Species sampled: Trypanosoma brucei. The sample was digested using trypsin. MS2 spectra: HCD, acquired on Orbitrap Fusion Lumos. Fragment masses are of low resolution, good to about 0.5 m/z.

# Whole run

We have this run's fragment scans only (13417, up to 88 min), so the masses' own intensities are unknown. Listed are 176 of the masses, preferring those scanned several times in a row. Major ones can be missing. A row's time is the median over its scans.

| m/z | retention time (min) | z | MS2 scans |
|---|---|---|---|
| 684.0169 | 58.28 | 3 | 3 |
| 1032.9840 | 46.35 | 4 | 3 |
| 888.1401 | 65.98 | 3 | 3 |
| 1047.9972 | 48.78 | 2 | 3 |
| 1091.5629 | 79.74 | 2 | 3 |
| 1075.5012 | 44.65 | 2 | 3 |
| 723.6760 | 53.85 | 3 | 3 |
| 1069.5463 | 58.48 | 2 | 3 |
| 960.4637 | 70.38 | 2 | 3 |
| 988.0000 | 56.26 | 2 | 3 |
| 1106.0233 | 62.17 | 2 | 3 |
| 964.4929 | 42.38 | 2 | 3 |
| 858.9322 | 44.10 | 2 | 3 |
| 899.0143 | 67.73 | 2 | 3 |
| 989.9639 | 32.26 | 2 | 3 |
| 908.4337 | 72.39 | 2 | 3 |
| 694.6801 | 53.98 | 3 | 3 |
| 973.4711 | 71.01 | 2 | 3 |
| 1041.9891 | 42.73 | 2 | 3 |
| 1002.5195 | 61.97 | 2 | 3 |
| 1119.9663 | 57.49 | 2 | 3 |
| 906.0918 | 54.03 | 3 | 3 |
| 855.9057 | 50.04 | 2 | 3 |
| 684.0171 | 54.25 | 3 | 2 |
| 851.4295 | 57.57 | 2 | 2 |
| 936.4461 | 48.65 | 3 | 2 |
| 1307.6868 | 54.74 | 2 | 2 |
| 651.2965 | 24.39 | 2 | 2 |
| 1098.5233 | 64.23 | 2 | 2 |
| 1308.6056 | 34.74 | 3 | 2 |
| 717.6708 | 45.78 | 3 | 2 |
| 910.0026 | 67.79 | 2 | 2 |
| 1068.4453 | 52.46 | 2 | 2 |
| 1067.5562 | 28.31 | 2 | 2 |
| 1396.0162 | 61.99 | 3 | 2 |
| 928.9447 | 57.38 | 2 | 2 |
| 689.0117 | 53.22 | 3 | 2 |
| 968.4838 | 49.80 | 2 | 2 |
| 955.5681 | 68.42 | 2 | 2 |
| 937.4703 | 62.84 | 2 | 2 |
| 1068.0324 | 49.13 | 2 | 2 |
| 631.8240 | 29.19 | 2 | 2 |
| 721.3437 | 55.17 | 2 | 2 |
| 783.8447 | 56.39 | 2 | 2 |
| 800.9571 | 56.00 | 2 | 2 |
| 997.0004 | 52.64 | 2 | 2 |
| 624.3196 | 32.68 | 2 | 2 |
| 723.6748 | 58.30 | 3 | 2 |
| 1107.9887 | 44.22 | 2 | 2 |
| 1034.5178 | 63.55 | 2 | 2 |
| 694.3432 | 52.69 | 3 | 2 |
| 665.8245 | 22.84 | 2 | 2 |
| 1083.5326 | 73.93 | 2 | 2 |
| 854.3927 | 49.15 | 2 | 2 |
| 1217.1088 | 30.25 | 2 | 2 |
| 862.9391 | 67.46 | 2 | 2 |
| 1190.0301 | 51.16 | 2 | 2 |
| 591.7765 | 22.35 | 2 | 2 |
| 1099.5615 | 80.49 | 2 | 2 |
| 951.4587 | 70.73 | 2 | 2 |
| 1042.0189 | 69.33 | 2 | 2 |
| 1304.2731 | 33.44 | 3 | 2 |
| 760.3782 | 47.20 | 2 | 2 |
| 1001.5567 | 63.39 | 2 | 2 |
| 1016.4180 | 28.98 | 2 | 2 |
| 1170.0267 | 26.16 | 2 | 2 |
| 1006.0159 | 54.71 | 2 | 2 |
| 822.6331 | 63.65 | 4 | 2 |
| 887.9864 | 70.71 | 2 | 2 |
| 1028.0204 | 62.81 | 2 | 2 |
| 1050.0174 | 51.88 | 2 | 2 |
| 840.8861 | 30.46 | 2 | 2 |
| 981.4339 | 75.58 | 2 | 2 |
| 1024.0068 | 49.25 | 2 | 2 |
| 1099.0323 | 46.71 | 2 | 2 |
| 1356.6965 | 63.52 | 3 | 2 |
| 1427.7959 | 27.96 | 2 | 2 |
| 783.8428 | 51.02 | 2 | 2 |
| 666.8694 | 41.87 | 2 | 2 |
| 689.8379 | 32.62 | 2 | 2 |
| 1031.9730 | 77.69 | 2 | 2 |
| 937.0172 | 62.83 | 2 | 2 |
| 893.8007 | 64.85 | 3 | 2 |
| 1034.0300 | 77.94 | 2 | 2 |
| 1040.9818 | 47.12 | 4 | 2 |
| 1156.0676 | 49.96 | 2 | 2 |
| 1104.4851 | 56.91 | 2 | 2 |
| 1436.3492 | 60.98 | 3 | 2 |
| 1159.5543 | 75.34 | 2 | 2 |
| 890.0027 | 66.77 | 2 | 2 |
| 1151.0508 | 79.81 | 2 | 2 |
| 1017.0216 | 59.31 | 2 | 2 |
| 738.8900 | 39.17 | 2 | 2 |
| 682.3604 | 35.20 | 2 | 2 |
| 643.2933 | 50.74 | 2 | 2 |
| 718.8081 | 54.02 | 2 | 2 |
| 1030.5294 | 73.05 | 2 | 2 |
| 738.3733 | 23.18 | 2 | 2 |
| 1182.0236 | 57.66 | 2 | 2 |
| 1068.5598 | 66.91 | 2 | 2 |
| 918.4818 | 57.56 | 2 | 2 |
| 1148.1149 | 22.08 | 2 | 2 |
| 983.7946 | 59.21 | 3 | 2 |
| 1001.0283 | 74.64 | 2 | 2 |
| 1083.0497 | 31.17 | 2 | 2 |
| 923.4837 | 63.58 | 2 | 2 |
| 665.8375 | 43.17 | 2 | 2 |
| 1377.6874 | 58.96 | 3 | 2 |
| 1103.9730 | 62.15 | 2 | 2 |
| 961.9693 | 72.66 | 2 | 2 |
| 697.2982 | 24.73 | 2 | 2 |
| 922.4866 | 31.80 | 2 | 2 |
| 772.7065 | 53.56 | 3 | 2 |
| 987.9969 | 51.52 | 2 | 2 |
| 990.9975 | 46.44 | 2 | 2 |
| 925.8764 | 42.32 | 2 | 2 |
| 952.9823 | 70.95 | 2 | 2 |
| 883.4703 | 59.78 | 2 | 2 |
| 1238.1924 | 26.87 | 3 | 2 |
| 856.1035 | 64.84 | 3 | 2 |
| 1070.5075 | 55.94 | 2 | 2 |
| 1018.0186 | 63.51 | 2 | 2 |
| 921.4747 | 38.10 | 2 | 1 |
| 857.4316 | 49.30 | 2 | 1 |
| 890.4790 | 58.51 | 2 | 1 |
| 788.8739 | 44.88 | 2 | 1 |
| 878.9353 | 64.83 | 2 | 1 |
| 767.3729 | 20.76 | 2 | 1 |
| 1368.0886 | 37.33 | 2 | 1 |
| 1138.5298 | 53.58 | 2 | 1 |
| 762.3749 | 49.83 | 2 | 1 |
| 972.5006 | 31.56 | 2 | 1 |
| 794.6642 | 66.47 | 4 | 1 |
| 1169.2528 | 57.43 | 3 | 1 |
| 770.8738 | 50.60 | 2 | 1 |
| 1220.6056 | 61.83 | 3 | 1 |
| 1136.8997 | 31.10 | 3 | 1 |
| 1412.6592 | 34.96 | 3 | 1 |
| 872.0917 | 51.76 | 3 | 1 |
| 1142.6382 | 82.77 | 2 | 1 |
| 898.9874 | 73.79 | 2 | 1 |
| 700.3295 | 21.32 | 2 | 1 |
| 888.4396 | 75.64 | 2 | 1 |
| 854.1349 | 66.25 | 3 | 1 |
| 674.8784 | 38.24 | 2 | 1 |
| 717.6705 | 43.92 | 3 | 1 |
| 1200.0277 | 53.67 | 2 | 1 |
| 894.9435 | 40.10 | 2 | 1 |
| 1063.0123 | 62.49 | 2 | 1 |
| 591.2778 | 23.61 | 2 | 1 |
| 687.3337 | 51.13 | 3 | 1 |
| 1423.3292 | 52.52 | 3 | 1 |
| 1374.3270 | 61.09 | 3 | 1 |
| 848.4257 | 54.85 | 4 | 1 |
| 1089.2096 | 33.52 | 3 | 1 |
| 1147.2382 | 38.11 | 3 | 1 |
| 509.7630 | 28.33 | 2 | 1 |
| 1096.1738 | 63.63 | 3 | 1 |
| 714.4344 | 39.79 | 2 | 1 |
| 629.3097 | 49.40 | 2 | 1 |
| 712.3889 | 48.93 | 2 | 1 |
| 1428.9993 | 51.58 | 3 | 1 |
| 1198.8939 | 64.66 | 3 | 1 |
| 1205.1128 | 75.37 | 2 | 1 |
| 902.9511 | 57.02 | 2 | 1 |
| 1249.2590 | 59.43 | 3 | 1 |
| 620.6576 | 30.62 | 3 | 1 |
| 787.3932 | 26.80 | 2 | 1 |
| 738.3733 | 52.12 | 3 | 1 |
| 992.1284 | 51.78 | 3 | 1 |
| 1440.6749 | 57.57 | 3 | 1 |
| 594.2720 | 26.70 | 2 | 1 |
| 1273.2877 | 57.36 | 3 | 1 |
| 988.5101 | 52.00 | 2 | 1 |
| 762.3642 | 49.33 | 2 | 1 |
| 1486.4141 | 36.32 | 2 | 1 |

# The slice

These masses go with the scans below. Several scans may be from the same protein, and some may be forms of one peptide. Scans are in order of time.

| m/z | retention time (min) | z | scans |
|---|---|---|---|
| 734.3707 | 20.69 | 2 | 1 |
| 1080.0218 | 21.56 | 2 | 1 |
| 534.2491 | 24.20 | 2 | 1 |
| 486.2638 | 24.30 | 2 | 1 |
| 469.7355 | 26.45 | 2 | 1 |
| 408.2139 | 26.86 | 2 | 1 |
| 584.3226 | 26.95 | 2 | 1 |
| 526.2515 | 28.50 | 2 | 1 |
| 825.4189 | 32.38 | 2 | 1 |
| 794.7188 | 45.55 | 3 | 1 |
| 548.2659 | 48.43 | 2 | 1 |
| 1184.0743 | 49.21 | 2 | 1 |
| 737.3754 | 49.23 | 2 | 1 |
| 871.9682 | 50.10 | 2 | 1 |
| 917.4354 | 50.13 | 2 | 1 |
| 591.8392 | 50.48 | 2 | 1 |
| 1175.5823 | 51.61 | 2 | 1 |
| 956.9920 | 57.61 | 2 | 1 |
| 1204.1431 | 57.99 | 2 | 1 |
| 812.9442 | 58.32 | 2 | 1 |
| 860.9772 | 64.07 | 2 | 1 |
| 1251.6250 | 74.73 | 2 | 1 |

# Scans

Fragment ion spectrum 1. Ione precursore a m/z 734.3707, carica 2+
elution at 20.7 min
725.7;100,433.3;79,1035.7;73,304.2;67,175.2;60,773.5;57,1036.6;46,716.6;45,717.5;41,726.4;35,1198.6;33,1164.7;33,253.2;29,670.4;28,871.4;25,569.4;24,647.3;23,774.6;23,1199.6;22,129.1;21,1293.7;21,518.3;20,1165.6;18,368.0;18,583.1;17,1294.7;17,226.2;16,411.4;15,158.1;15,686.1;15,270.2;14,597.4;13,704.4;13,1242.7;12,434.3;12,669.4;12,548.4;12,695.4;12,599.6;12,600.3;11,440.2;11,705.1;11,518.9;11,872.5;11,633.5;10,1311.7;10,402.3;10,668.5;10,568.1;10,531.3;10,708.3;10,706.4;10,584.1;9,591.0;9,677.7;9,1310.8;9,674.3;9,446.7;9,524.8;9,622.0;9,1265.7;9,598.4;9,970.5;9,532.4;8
Possible sequences:
  ERFDLM[Oxidation]ESLRR 40%
  IRYMSQDGTIQR 5%
  anything else 55%
The fragments do not clearly separate these candidates.
Source protein: Transmembrane protein (Tb04.30O21.190, Q583H2), if the peptide is right
Peak annotations, assuming the first: {"y1-NH3": 158.1, "y1": 175.2, "b3": 433.3, "b3 iso1": 434.3, "y8++": 518.3, "y4 or b4-NH3": 531.3, "b4": 548.4, "p-H2O++": 725.7, "y8": 1035.7, "y8 iso1": 1036.6, "b10": 1293.7, "b10 iso1": 1294.7}

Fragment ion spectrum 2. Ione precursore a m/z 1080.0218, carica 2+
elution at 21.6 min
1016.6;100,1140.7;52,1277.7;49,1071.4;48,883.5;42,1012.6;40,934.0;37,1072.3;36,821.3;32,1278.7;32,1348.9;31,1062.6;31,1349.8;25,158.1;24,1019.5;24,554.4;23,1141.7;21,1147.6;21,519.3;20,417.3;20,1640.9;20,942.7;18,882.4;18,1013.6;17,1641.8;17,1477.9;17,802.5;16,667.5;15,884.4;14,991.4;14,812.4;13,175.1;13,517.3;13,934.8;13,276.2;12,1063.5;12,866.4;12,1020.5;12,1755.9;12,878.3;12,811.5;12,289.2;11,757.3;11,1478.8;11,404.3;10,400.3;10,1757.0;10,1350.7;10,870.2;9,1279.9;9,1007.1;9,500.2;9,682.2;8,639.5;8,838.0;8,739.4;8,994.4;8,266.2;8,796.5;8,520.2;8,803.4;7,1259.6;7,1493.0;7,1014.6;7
Possible sequences:
  FKQDYEAHKESELHQNR 99%
Source protein: C2H2-type domain-containing protein (Tb03.5L5.460, Q580U5)
Peak annotations: {"y1": 175.1, "b2": 276.2, "y2": 289.2, "y3-NH3": 400.3, "b3": 404.3, "y3": 417.3, "b4": 519.3, "b4 iso1": 520.2, "y4": 554.4, "y10++": 639.5, "y5": 667.5, "y12++": 739.4, "y6": 796.5, "b6": 811.5, "y13++": 821.3, "y7-NH3": 866.4, "b7": 882.4, "y7": 883.5, "y7 iso1": 884.4, "y15++": 942.7, "y8-H2O": 994.4, "y8": 1012.6, "y8 iso1": 1013.6, "b8": 1019.5, "b8 iso1": 1020.5, "p-H2O++": 1071.4, "y9": 1140.7, "y9 iso1": 1141.7, "b9": 1147.6, "y10": 1277.7, "y10 iso1": 1278.7, "y11": 1348.9, "y11 iso1": 1349.8, "y12": 1477.9, "y12 iso1": 1478.8, "b12": 1493.0, "y13": 1640.9, "y13 iso1": 1641.8, "y14": 1755.9, "y14 iso1": 1757.0}

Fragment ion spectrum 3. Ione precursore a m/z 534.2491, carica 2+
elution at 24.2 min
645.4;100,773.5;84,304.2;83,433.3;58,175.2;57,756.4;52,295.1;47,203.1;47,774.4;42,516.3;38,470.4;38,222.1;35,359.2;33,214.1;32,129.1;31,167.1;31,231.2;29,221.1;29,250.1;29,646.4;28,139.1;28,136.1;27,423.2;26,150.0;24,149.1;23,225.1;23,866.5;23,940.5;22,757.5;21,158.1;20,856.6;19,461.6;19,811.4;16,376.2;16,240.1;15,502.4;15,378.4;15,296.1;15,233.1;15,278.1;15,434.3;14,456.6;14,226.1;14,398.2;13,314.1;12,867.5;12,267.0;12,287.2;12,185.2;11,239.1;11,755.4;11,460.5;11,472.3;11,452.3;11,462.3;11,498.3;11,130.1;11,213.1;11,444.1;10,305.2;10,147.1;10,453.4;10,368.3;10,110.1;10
Possible sequences:
  M[Oxidation]M[Oxidation]QIVEER 99%
Source protein: RNA-editing substrate-binding complex 8 protein HEAT repeats domain-containing protein (Tb10.6k15.0150, Q389W4)
Peak annotations: {"y1": 175.2, "a2": 267.0, "y2-NH3": 287.2, "b2": 295.1, "y2": 304.2, "b3": 423.2, "y3": 433.3, "y3 iso1": 434.3, "y5": 645.4, "y5 iso1": 646.4, "y6-H2O": 755.4, "y6": 773.5, "y6 iso1": 774.4}

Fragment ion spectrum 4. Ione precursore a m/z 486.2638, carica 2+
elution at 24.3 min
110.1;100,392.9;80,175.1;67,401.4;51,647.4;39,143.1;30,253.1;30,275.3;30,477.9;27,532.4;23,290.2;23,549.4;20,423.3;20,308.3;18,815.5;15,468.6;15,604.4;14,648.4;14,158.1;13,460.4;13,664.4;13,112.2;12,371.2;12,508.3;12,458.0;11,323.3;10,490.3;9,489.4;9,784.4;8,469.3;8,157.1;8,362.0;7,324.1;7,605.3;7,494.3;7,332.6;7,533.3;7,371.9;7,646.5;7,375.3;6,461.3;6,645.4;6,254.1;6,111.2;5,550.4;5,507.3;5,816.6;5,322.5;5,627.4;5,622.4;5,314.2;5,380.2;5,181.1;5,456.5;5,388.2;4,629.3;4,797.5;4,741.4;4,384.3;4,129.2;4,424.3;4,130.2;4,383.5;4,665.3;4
Possible sequences:
  GLHDAFRR 99%
Source protein: RNA-editing substrate-binding complex 8 protein HEAT repeats domain-containing protein (Tb10.6k15.0150, Q389W4)
Peak annotations: {"Imm-H": 110.1, "a2": 143.1, "y1-H2O": 157.1, "y1-NH3": 158.1, "y1": 175.1, "y4++": 275.3, "b3-H2O": 290.2, "b3": 308.3, "y2-NH3": 314.2, "y6++": 401.4, "b4": 423.3, "b4 iso1": 424.3, "y7++": 458.0, "y3-H2O": 460.4, "b5": 494.3, "y4-NH3": 532.4, "y4-NH3 iso1": 533.3, "y4": 549.4, "y4 iso1": 550.4, "y5-H2O": 646.5, "y5-NH3": 647.4, "y5-NH3 iso1": 648.4, "y5": 664.4, "y5 iso1": 665.3, "y6-NH3": 784.4, "b7": 797.5}

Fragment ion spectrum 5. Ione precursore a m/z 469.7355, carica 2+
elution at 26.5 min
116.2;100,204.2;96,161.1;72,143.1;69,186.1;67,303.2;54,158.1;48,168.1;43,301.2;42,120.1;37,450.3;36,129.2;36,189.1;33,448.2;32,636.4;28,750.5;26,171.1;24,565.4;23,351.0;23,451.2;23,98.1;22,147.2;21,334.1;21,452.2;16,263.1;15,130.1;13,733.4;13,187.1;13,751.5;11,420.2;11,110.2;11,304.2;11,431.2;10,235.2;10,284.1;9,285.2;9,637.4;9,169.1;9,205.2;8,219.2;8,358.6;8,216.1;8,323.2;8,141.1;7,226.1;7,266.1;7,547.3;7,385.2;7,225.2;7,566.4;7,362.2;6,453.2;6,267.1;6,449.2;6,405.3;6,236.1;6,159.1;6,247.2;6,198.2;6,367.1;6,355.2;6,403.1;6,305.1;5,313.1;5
Possible sequences:
  STNADFVGK 99%
Source protein: RNA-editing substrate-binding complex 8 protein HEAT repeats domain-containing protein (Tb10.6k15.0150, Q389W4)
Peak annotations: {"Imm-F": 120.1, "y1-H2O": 129.2, "y1": 147.2, "a2": 161.1, "b2-H2O": 171.1, "y2-H2O": 186.1, "b2": 189.1, "y2": 204.2, "y3": 303.2, "y4": 450.3, "y5-H2O": 547.3, "y5": 565.4, "y5 iso1": 566.4, "y6": 636.4, "y6 iso1": 637.4, "y7-NH3": 733.4, "y7": 750.5, "y7 iso1": 751.5}

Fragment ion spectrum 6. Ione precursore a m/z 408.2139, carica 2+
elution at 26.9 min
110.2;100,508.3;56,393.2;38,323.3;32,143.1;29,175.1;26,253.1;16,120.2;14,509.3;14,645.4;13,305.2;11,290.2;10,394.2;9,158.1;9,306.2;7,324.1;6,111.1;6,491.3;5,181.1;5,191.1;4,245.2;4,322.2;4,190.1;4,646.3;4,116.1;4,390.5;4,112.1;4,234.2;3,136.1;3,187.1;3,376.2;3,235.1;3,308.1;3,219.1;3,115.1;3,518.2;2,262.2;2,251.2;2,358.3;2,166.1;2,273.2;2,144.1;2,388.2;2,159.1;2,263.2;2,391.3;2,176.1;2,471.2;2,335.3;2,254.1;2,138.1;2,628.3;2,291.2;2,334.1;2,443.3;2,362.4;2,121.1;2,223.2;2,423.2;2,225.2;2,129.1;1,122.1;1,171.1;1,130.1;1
Compared with scan 4, this peptide measures about 156.10 Da lighter. Recurring here: that scan's b3 and y1. Moved by the same mass, divided by the ion's charge: that scan's y4 to 393.2 (y3 here), y5 to 508.3 (y4 here), y6++ to 323.3 (y5++ here).
Possible sequences:
  GLHDAFR 99%
Source protein: RNA-editing substrate-binding complex 8 protein HEAT repeats domain-containing protein (Tb10.6k15.0150, Q389W4)
Peak annotations: {"Imm-H": 110.2, "Imm-F": 120.2, "a2": 143.1, "y1-NH3": 158.1, "y1": 175.1, "b3-H2O": 290.2, "y2-NH3": 305.2, "b3": 308.1, "y2": 322.2, "y5++": 323.3, "y3-NH3": 376.2, "y3": 393.2, "y3 iso1": 394.2, "y4-NH3": 491.3, "y4": 508.3, "y4 iso1": 509.3, "y5": 645.4, "y5 iso1": 646.3}

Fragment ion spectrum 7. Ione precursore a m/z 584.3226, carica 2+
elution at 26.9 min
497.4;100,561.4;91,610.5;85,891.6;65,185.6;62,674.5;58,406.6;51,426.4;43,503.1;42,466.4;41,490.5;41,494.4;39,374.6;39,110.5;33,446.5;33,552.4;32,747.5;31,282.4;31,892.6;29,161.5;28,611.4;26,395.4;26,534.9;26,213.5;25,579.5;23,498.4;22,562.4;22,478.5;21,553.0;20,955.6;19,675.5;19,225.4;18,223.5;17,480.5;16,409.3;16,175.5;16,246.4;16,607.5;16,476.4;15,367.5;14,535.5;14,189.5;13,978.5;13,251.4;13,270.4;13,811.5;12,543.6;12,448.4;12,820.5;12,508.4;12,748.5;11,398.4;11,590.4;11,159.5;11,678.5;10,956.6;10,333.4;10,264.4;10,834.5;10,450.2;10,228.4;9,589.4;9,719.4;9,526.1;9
Possible sequences:
  VLGSHIAPM[Oxidation]AR 99%
Source protein: RNA-editing substrate-binding complex 8 protein HEAT repeats domain-containing protein (Tb10.6k15.0150, Q389W4)
Peak annotations: {"y2": 246.4, "b3": 270.4, "y7++": 406.6, "b5-H2O": 476.4, "y9++": 478.5, "y4": 490.5, "b5": 494.4, "b10++": 497.4, "y10++": 534.9, "y5": 561.4, "y5 iso1": 562.4, "a6": 579.5, "b6-H2O": 589.4, "b6": 607.5, "y6": 674.5, "y6 iso1": 675.5, "b7": 678.5, "y7": 811.5, "y9": 955.6, "y9 iso1": 956.6}

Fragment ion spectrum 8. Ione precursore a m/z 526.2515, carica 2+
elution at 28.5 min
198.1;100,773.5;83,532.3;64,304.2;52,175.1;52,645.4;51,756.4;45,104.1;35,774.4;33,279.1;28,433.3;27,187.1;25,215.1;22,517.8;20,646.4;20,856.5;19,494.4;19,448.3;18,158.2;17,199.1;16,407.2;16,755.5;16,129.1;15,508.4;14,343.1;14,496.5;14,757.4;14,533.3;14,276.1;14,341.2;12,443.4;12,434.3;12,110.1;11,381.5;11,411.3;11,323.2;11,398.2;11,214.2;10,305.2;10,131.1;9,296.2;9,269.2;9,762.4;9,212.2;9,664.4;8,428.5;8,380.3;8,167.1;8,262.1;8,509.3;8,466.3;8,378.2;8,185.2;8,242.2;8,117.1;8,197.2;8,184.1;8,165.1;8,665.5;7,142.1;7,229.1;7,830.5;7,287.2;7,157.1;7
Relative to scan 3, the neutral mass is about 16.00 Da lighter. Shared peaks include that scan's y1, y2, y3, y5 and y6. Moved by the same mass: scan 3's b2 to 279.1, b3 to 407.2.
Possible sequences:
  M[Oxidation]MQIVEER 55%
  MM[Oxidation]QIVEER 40%
These differ only in where the modification sits.
Source protein: RNA-editing substrate-binding complex 8 protein HEAT repeats domain-containing protein (Tb10.6k15.0150, Q389W4)
Peak annotations, assuming the first: {"Imm-M": 104.1, "y1-H2O": 157.1, "y1-NH3": 158.2, "y1": 175.1, "b2": 279.1, "y2-NH3": 287.2, "y2": 304.2, "y5++": 323.2, "b3": 407.2, "y3": 433.3, "y4": 532.3, "y4 iso1": 533.3, "y5": 645.4, "y5 iso1": 646.4, "y6-H2O": 755.5, "y6-NH3": 756.4, "y6-NH3 iso1": 757.4, "y6": 773.5, "y6 iso1": 774.4}

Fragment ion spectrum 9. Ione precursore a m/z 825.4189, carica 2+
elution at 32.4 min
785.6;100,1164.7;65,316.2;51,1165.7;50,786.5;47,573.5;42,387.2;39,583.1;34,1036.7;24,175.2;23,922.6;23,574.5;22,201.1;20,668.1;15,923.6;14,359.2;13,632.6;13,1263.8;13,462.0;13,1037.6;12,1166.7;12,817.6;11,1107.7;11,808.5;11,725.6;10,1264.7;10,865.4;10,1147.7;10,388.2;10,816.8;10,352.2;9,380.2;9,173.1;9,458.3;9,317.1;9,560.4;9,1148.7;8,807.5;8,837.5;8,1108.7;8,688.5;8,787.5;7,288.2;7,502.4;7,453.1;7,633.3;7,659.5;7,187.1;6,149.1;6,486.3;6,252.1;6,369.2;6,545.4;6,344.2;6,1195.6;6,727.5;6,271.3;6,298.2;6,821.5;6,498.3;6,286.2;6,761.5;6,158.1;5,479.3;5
Possible sequences:
  AEDAVGANHPDATIIR 99%
Source protein: 3-beta hydroxysteroid dehydrogenase/isomerase domain-containing protein (Tb10.05.0070, Q388N6)
Peak annotations: {"y1-NH3": 158.1, "a2": 173.1, "y1": 175.2, "b2": 201.1, "y2-NH3": 271.3, "b3-H2O": 298.2, "b3": 316.2, "a4": 359.2, "b4-H2O": 369.2, "b4": 387.2, "b4 iso1": 388.2, "a5": 458.3, "y8++": 462.0, "b5": 486.3, "y4": 502.4, "y10-H2O++": 545.4, "y5": 573.5, "y11++": 583.1, "y12++": 632.6, "y13++": 668.1, "y6": 688.5, "y14++": 725.6, "y7": 785.6, "y7 iso1": 786.5, "p-H2O++": 816.8, "a9": 837.5, "b9": 865.4, "y8": 922.6, "y8 iso1": 923.6, "y9": 1036.7, "y9 iso1": 1037.6, "y10": 1107.7, "y10 iso1": 1108.7, "y11-NH3": 1147.7, "y11": 1164.7, "y11 iso1": 1165.7, "y12": 1263.8, "y12 iso1": 1264.7}

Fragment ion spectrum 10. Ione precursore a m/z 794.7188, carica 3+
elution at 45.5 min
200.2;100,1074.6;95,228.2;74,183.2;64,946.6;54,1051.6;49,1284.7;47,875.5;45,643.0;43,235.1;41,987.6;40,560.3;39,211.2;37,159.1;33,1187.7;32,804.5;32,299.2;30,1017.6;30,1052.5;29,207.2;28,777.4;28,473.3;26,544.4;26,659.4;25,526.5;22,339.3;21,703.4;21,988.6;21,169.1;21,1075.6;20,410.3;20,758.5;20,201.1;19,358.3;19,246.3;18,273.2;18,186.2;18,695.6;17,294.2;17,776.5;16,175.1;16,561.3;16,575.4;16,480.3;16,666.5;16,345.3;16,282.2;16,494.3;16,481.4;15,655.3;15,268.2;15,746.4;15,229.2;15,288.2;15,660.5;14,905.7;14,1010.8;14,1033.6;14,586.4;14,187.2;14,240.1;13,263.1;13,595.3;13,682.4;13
Possible sequences:
  NIAPIM[Oxidation]DIC[Carbamidomethyl]STVPHASDHLM[Oxidation]K 90%
Source protein: RNA-editing substrate-binding complex 8 protein HEAT repeats domain-containing protein (Tb10.6k15.0150, Q389W4)
Peak annotations: {"a2": 200.2, "b2-NH3": 211.2, "b2": 228.2, "b3-NH3": 282.2, "y2": 294.2, "b3": 299.2, "y9++": 526.5, "y4": 544.4, "y5": 659.4, "b12++": 666.5, "y18+++": 695.6, "y6": 746.4, "y18-H2O++ or y9-H2O": 1033.6, "y9": 1051.6, "y9 iso1": 1052.5}

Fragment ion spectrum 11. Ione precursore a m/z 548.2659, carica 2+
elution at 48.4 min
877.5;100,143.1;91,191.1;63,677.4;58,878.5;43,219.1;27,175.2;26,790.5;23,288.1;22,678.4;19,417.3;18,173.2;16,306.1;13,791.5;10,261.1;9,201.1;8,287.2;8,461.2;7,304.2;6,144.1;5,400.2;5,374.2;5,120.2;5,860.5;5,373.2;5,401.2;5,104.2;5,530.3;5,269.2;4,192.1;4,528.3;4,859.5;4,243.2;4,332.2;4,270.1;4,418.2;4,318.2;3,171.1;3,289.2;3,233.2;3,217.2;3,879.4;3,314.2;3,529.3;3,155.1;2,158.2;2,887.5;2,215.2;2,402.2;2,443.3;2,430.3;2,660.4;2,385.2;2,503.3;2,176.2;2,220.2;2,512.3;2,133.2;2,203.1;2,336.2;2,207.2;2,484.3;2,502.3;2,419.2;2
Possible sequences:
  SMSLMEIER 99%
Source protein: RNA-editing substrate-binding complex 8 protein HEAT repeats domain-containing protein (Tb10.6k15.0150, Q389W4)
Peak annotations: {"Imm-M": 104.2, "y1-NH3": 158.2, "y1": 175.2, "a2": 191.1, "b2-H2O": 201.1, "b2": 219.1, "y2-NH3": 287.2, "b3-H2O": 288.1, "y2": 304.2, "b3": 306.1, "y3-NH3": 400.2, "y3": 417.3, "y3 iso1": 418.2, "y4-H2O": 528.3, "y5-NH3": 660.4, "y5": 677.4, "y5 iso1": 678.4, "y6": 790.5, "y6 iso1": 791.5, "y7-H2O": 859.5, "y7-NH3": 860.5, "y7": 877.5, "y7 iso1": 878.5}

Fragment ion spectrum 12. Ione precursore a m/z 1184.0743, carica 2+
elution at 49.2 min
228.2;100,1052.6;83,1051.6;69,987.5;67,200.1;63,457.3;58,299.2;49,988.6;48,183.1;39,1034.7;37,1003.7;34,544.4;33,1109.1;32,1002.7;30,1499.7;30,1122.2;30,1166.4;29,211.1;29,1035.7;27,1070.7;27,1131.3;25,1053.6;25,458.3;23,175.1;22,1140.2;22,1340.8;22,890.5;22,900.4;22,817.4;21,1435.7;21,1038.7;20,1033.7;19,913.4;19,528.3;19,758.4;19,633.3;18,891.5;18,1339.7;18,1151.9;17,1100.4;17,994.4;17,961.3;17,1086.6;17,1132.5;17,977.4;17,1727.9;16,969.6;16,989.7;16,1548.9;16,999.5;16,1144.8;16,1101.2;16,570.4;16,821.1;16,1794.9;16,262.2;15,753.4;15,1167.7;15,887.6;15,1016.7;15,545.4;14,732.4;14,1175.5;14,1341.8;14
Possible sequences:
  NIAPIMDIC[Carbamidomethyl]STVPHASDHLM[Oxidation]K via the M+1 peak 55%
  NIAPIM[Oxidation]DIC[Carbamidomethyl]STVPHASDHLMK via the M+1 peak 10%
  NIAPIMDIC[Carbamidomethyl]STVPHASDH[Oxidation]LMK via the M+1 peak 10%
  anything else 25%
These differ only in where the modification sits.
Source protein: RNA-editing substrate-binding complex 8 protein HEAT repeats domain-containing protein (Tb10.6k15.0150, Q389W4), if the peptide is right
Peak annotations, assuming the first: {"a2": 200.1, "b2-NH3": 211.1, "b2": 228.2, "b3": 299.2, "y4": 544.4, "y4 iso1": 545.4, "y7": 817.4, "y18++": 1034.7, "y9": 1051.6, "a17": 1794.9}

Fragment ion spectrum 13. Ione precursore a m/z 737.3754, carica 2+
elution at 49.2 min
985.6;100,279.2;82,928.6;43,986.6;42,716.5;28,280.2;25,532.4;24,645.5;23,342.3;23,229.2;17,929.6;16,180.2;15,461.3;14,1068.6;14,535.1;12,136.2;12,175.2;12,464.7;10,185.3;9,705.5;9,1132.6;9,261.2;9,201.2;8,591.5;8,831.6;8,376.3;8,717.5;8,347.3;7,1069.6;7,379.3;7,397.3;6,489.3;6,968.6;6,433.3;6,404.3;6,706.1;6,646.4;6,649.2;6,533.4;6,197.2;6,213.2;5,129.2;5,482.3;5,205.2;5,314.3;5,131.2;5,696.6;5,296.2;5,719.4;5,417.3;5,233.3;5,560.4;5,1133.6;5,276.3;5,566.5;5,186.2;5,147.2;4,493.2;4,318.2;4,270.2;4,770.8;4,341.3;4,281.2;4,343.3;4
Possible sequences:
  LDLM[Oxidation]GPDALANATR 99%
Source protein: RNA-editing substrate-binding complex 8 protein HEAT repeats domain-containing protein (Tb10.6k15.0150, Q389W4)
Peak annotations: {"y1": 175.2, "a2": 201.2, "b2": 229.2, "y2": 276.3, "a3": 314.3, "b3": 342.3, "y3": 347.3, "y4": 461.3, "b4": 489.3, "y5": 532.4, "y5 iso1": 533.4, "y6": 645.5, "y6 iso1": 646.4, "y7": 716.5, "y7 iso1": 717.5, "y8": 831.6, "y9": 928.6, "y9 iso1": 929.6, "y10-NH3": 968.6, "y10": 985.6, "y10 iso1": 986.6, "y11": 1132.6, "y11 iso1": 1133.6}

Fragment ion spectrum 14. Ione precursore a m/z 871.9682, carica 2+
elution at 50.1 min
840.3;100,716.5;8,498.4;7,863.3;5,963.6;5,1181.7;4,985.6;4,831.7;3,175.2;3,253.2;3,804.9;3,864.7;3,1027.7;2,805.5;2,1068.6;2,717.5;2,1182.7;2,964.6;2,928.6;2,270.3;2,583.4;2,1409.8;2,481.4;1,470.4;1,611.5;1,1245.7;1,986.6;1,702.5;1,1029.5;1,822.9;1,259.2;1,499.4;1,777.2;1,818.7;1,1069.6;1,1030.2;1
Compared with scan 13, this peptide measures about 269.19 Da heavier. Shared peaks include scan 13's y1, y7, y8 and y10. Shifted by that mass: scan 13's b2 to 498.4 (b4 here), b3 to 611.5 (b5 here).
Possible sequences:
  LRLDLM[Oxidation]GPDALANATR 99%
Source protein: RNA-editing substrate-binding complex 8 protein HEAT repeats domain-containing protein (Tb10.6k15.0150, Q389W4)
Peak annotations: {"y1": 175.2, "b2-NH3": 253.2, "b4-NH3": 481.4, "b4": 498.4, "b4 iso1": 499.4, "b5": 611.5, "y7": 716.5, "y7 iso1": 717.5, "y8": 831.7, "p-H2O++": 863.3, "y10": 985.6, "y10 iso1": 986.6, "b9": 1027.7}

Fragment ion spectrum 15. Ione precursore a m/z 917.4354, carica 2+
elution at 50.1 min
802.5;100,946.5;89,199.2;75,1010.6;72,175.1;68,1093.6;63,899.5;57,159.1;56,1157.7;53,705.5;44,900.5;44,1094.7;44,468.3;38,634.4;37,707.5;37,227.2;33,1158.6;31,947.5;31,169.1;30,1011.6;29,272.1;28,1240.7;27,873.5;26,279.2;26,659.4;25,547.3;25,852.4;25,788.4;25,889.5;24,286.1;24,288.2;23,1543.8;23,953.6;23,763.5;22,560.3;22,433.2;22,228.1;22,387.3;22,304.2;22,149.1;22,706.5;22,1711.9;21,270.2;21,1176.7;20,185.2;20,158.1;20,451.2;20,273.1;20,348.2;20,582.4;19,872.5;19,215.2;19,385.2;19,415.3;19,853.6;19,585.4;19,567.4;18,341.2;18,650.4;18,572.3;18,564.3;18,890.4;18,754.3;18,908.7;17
Possible sequences:
  LLSDTM[Oxidation]FGTM[Oxidation]ASC[Carbamidomethyl]VIR 99%
Source protein: RNA-editing substrate-binding complex 8 protein HEAT repeats domain-containing protein (Tb10.6k15.0150, Q389W4)
Peak annotations: {"y1-NH3": 158.1, "y1": 175.1, "a2": 199.2, "b2": 227.2, "y2-H2O": 270.2, "y2": 288.2, "y3": 387.3, "y8-H2O++": 468.3, "y4": 547.3, "y5": 634.4, "b6-H2O": 659.4, "y6": 705.5, "y6 iso1": 706.5, "y7": 852.4, "p-H2O++": 908.7, "y8": 953.6, "y9": 1010.6, "y9 iso1": 1011.6, "y10": 1157.7, "y10 iso1": 1158.6}

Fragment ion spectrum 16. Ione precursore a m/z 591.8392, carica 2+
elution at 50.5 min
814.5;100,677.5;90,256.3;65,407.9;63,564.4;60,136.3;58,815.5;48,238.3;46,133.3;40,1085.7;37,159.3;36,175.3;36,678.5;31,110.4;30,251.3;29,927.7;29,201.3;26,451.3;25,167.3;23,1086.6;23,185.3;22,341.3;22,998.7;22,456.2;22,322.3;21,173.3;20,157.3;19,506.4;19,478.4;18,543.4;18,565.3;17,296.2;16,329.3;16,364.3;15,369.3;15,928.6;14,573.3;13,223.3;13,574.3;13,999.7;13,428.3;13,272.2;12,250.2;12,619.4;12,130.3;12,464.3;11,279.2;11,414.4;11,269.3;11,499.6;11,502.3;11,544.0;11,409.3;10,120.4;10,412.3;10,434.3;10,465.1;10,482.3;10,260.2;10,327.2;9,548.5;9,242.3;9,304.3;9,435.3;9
Possible sequences:
  PSALHLIFER 99%
Source protein: RNA-editing substrate-binding complex 8 protein HEAT repeats domain-containing protein (Tb10.6k15.0150, Q389W4)
Peak annotations: {"Imm-H": 110.4, "a2 or y1-H2O": 157.3, "b2-H2O": 167.3, "y1": 175.3, "b2": 185.3, "b3-H2O": 238.3, "b3": 256.3, "y2": 304.3, "a4": 341.3, "b4": 369.3, "y6++": 407.9, "y3-NH3": 434.3, "y3": 451.3, "a5": 478.4, "b5": 506.4, "y9++": 543.4, "y4": 564.4, "y4 iso1": 565.3, "b6": 619.4, "y5": 677.5, "y5 iso1": 678.5, "y6": 814.5, "y6 iso1": 815.5, "y7": 927.7, "y7 iso1": 928.6, "y8": 998.7, "y8 iso1": 999.7, "y9": 1085.7, "y9 iso1": 1086.6}

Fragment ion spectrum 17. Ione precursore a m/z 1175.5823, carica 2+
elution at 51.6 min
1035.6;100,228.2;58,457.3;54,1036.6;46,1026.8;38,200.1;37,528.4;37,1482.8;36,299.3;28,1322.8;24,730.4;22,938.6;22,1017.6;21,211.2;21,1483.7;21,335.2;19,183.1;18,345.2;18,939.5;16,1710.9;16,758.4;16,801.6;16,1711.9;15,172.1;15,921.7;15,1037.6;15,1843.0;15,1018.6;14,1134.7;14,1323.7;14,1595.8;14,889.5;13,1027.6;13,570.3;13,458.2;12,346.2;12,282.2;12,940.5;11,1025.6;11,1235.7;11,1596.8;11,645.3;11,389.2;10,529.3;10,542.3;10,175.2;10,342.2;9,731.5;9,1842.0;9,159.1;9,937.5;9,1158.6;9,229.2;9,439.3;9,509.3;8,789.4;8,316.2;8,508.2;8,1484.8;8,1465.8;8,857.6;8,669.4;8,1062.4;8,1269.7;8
Possible sequences:
  NIAPIMDIC[Carbamidomethyl]STVPHASDHLMK 99%
Source protein: RNA-editing substrate-binding complex 8 protein HEAT repeats domain-containing protein (Tb10.6k15.0150, Q389W4)
Peak annotations: {"a2": 200.1, "b2-NH3": 211.2, "b2": 228.2, "b3-NH3": 282.2, "b3": 299.3, "b5": 509.3, "y4": 528.4, "y4 iso1": 529.3, "y6": 730.4, "y6 iso1": 731.5, "y7": 801.6, "y16++": 921.7, "y8": 938.6, "y8 iso1": 939.5, "y9-H2O or y18-H2O++": 1017.6, "y18++": 1026.8, "y9": 1035.6, "y9 iso1": 1036.6, "y19++": 1062.4, "y10": 1134.7, "y11": 1235.7, "y12": 1322.8, "y12 iso1": 1323.7, "y13-NH3": 1465.8, "y13": 1482.8, "y13 iso1": 1483.7, "y14": 1595.8, "y14 iso1": 1596.8, "y15": 1710.9, "y15 iso1": 1711.9, "y16": 1842.0}

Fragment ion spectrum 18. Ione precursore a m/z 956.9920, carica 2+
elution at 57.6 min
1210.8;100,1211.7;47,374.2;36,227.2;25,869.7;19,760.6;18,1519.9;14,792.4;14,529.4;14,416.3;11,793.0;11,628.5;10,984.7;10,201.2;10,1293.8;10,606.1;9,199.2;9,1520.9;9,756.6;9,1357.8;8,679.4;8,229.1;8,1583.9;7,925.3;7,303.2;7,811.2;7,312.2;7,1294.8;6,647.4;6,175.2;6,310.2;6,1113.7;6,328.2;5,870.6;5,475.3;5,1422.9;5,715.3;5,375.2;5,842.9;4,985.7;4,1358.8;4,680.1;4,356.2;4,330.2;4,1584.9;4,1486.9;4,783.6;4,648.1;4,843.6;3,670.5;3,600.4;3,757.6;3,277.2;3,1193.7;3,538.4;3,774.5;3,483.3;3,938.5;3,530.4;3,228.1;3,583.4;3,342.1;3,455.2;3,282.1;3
Possible sequences:
  EVTPEM[Oxidation]PEDLQVLLQR 99%
Source protein: RNA-editing substrate-binding complex 8 protein HEAT repeats domain-containing protein (Tb10.6k15.0150, Q389W4)
Peak annotations: {"y1": 175.2, "a2": 201.2, "b2": 229.1, "y2": 303.2, "b3-H2O": 312.2, "b3": 330.2, "y3": 416.3, "y4": 529.4, "y4 iso1": 530.4, "b5-H2O": 538.4, "y10++": 606.1, "y5": 628.5, "y11++": 679.4, "y6": 756.6, "y6 iso1": 757.6, "y13++": 792.4, "y14++": 842.9, "y7": 869.7, "y7 iso1": 870.6, "y8": 984.7, "y8 iso1": 985.7, "y9": 1113.7, "y10-NH3": 1193.7, "y10": 1210.8, "y10 iso1": 1211.7, "y11": 1357.8, "y11 iso1": 1358.8, "y12": 1486.9, "y13": 1583.9, "y13 iso1": 1584.9}

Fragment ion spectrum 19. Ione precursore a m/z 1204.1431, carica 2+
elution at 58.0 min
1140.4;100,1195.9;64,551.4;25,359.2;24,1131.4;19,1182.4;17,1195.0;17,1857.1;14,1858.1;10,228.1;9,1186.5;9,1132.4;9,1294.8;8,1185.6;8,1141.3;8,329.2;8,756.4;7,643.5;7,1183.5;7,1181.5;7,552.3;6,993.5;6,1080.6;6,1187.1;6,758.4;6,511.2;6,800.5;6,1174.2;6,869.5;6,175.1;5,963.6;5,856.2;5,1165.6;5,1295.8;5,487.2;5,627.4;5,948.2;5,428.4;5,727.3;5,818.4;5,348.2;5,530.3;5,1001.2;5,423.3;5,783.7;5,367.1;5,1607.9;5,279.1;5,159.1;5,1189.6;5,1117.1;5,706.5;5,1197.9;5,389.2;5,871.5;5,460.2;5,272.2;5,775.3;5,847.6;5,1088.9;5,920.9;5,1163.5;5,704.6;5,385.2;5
Possible sequences:
  RSDQTVISPFQANLIADTFRK 90%
Source protein: RNA-editing substrate-binding complex 8 protein HEAT repeats domain-containing protein (Tb10.6k15.0150, Q389W4)
Peak annotations: {"b3": 359.2, "b4": 487.2, "y4": 551.4, "y4 iso1": 552.3, "b7": 800.5, "b8-H2O": 869.5, "y8": 963.6, "b10 or b20++": 1131.4, "p-H2O++": 1195.0, "y14": 1607.9, "b17": 1857.1, "b17 iso1": 1858.1}

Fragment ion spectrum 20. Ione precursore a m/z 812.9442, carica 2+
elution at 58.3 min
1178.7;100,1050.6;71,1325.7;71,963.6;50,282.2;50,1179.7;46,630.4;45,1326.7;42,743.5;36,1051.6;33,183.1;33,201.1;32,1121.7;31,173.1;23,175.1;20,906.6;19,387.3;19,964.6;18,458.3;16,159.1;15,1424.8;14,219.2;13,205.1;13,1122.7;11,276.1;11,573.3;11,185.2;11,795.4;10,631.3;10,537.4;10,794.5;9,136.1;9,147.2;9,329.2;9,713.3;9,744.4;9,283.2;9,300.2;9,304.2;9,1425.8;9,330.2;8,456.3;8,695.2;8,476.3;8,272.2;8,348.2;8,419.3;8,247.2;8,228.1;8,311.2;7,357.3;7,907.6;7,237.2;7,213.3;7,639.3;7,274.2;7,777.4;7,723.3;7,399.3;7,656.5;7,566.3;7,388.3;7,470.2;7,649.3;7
Possible sequences:
  VTVFGASGYLGGEIVR 99%
Source protein: 3-beta hydroxysteroid dehydrogenase/isomerase domain-containing protein (Tb10.05.0070, Q388N6)
Peak annotations: {"Imm-Y": 136.1, "a2": 173.1, "y1": 175.1, "b2-H2O": 183.1, "b2": 201.1, "a3": 272.2, "y2": 274.2, "b3-H2O": 282.2, "b3": 300.2, "y3": 387.3, "y3 iso1": 388.3, "a4": 419.3, "a5": 476.3, "y5": 573.3, "y6": 630.4, "y6 iso1": 631.3, "y14++": 713.3, "y7": 743.5, "y7 iso1": 744.4, "y8": 906.6, "y8 iso1": 907.6, "y9": 963.6, "y9 iso1": 964.6, "y10": 1050.6, "y10 iso1": 1051.6, "y11": 1121.7, "y11 iso1": 1122.7, "y12": 1178.7, "y12 iso1": 1179.7, "y13": 1325.7, "y13 iso1": 1326.7, "y14": 1424.8, "y14 iso1": 1425.8}

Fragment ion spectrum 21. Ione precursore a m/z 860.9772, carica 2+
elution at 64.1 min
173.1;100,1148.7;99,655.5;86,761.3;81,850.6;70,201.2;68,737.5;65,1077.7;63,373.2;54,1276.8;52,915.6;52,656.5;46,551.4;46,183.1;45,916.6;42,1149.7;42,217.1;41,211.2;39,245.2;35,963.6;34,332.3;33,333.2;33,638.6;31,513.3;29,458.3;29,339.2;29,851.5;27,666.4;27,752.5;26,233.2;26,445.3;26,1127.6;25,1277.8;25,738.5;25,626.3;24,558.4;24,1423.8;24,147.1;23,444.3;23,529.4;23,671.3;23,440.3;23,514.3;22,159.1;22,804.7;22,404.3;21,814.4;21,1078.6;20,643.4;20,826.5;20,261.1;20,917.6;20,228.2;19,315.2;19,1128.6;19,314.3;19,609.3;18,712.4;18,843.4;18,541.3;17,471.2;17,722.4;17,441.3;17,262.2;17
Possible sequences:
  ISPFQANLIADTFRK 99%
Source protein: RNA-editing substrate-binding complex 8 protein HEAT repeats domain-containing protein (Tb10.6k15.0150, Q389W4)
Peak annotations: {"y1": 147.1, "a2": 173.1, "b2-H2O": 183.1, "b2": 201.2, "b4": 445.3, "y4": 551.4, "b6-H2O": 626.3, "y5": 666.4, "y12++": 712.4, "y6": 737.5, "y6 iso1": 738.5, "y13++": 761.3, "y14++": 804.7, "y7": 850.6, "y7 iso1": 851.5, "y8": 963.6, "y9": 1077.7, "y9 iso1": 1078.6, "y10": 1148.7, "y10 iso1": 1149.7, "y11": 1276.8, "y11 iso1": 1277.8, "y12": 1423.8}

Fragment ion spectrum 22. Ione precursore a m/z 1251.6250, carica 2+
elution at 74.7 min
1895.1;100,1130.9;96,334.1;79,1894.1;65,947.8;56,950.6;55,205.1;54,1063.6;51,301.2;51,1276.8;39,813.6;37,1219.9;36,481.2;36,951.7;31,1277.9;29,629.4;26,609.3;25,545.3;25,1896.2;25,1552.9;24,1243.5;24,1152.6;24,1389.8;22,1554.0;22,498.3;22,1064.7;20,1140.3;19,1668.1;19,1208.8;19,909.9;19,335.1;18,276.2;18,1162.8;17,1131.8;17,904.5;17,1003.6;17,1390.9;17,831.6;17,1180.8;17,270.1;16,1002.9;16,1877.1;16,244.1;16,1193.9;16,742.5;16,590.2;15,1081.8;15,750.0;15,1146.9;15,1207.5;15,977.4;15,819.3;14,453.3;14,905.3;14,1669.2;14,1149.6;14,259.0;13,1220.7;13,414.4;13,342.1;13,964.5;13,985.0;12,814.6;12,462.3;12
Possible sequences:
  M[Oxidation]GEFQPEDYINVLHALNTLGPK 99%
Source protein: RNA-editing substrate-binding complex 8 protein HEAT repeats domain-containing protein (Tb10.6k15.0150, Q389W4)
Peak annotations: {"b2": 205.1, "y2": 244.1, "y3": 301.2, "b3": 334.1, "y4": 414.4, "a4": 453.3, "b4": 481.2, "y5-NH3": 498.3, "b5": 609.3, "y6": 629.4, "y7": 742.5, "y8": 813.6, "y8 iso1": 814.6, "y17++": 947.8, "y9": 950.6, "y9 iso1": 951.7, "y10": 1063.6, "y10 iso1": 1064.7, "y20++": 1149.6, "y11": 1162.8, "y12": 1276.8, "y12 iso1": 1277.9, "y13": 1389.8, "y13 iso1": 1390.9, "y14": 1552.9, "y14 iso1": 1554.0, "y15": 1668.1, "y15 iso1": 1669.2, "y17-NH3": 1877.1, "y17": 1894.1}

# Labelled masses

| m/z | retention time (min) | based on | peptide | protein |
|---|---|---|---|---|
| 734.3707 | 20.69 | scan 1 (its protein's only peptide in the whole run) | ERFDLM[Oxidation]ESLRR (only a guess) | Tb04.30O21.190, if the peptide is right (rests on one peptide) |
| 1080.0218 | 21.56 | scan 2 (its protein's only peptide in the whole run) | FKQDYEAHKESELHQNR | Tb03.5L5.460 (rests on one peptide) |
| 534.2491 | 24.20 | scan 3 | M[Oxidation]M[Oxidation]QIVEER | RNA-editing substrate-binding complex 8 protein HEAT repeats domain-containing protein (Q389W4) |
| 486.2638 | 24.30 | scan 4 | GLHDAFRR | RNA-editing substrate-binding complex 8 protein HEAT repeats domain-containing protein (Q389W4) |
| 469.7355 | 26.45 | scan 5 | STNADFVGK | RNA-editing substrate-binding complex 8 protein HEAT repeats domain-containing protein (Q389W4) |
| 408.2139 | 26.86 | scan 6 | GLHDAFR | RNA-editing substrate-binding complex 8 protein HEAT repeats domain-containing protein (Q389W4) |
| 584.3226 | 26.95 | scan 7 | VLGSHIAPM[Oxidation]AR | RNA-editing substrate-binding complex 8 protein HEAT repeats domain-containing protein (Q389W4) |
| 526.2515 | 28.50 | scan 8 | M[Oxidation]MQIVEER (site uncertain) | RNA-editing substrate-binding complex 8 protein HEAT repeats domain-containing protein (Q389W4) |
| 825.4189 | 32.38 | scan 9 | AEDAVGANHPDATIIR | 3-beta hydroxysteroid dehydrogenase/isomerase domain-containing protein (Q388N6) |
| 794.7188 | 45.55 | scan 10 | NIAPIM[Oxidation]DIC[Carbamidomethyl]STVPHASDHLM[Oxidation]K | RNA-editing substrate-binding complex 8 protein HEAT repeats domain-containing protein (Q389W4) |
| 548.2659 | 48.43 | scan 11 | SMSLMEIER | RNA-editing substrate-binding complex 8 protein HEAT repeats domain-containing protein (Q389W4) |
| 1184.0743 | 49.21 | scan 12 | NIAPIMDIC[Carbamidomethyl]STVPHASDHLM[Oxidation]K via the M+1 peak (uncertain) | RNA-editing substrate-binding complex 8 protein HEAT repeats domain-containing protein (Q389W4), if the peptide is right |
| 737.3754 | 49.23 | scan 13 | LDLM[Oxidation]GPDALANATR | RNA-editing substrate-binding complex 8 protein HEAT repeats domain-containing protein (Q389W4) |
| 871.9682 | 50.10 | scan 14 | LRLDLM[Oxidation]GPDALANATR | RNA-editing substrate-binding complex 8 protein HEAT repeats domain-containing protein (Q389W4) |
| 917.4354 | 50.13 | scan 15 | LLSDTM[Oxidation]FGTM[Oxidation]ASC[Carbamidomethyl]VIR | RNA-editing substrate-binding complex 8 protein HEAT repeats domain-containing protein (Q389W4) |
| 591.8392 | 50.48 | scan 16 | PSALHLIFER | RNA-editing substrate-binding complex 8 protein HEAT repeats domain-containing protein (Q389W4) |
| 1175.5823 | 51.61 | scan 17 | NIAPIMDIC[Carbamidomethyl]STVPHASDHLMK | RNA-editing substrate-binding complex 8 protein HEAT repeats domain-containing protein (Q389W4) |
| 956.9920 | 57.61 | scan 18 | EVTPEM[Oxidation]PEDLQVLLQR | RNA-editing substrate-binding complex 8 protein HEAT repeats domain-containing protein (Q389W4) |
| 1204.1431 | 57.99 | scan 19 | RSDQTVISPFQANLIADTFRK | RNA-editing substrate-binding complex 8 protein HEAT repeats domain-containing protein (Q389W4) |
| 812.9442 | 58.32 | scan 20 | VTVFGASGYLGGEIVR | 3-beta hydroxysteroid dehydrogenase/isomerase domain-containing protein (Q388N6) |
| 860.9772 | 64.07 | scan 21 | ISPFQANLIADTFRK | RNA-editing substrate-binding complex 8 protein HEAT repeats domain-containing protein (Q389W4) |
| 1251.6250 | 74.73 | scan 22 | M[Oxidation]GEFQPEDYINVLHALNTLGPK | RNA-editing substrate-binding complex 8 protein HEAT repeats domain-containing protein (Q389W4) |

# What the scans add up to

- Scans 3, 4, 5, 6, 7, 8, 10, 11, 13, 14, 15, 16, 17, 18, 19, 21 and 22: 15 peptides of RNA-editing substrate-binding complex 8 protein HEAT repeats domain-containing protein (Tb10.6k15.0150, Q389W4). These scans cover residues 21-30, 67-94, 166-174, 212-241, 314-329, 338-358, 404-419, 470-489 and 518-533 of its 545 residues. Scan 12 may belong here too.
- Scans 9 and 20: 2 peptides of 3-beta hydroxysteroid dehydrogenase/isomerase domain-containing protein (Tb10.05.0070, Q388N6). These scans cover residues 96-111 and 233-248 of its 485 residues.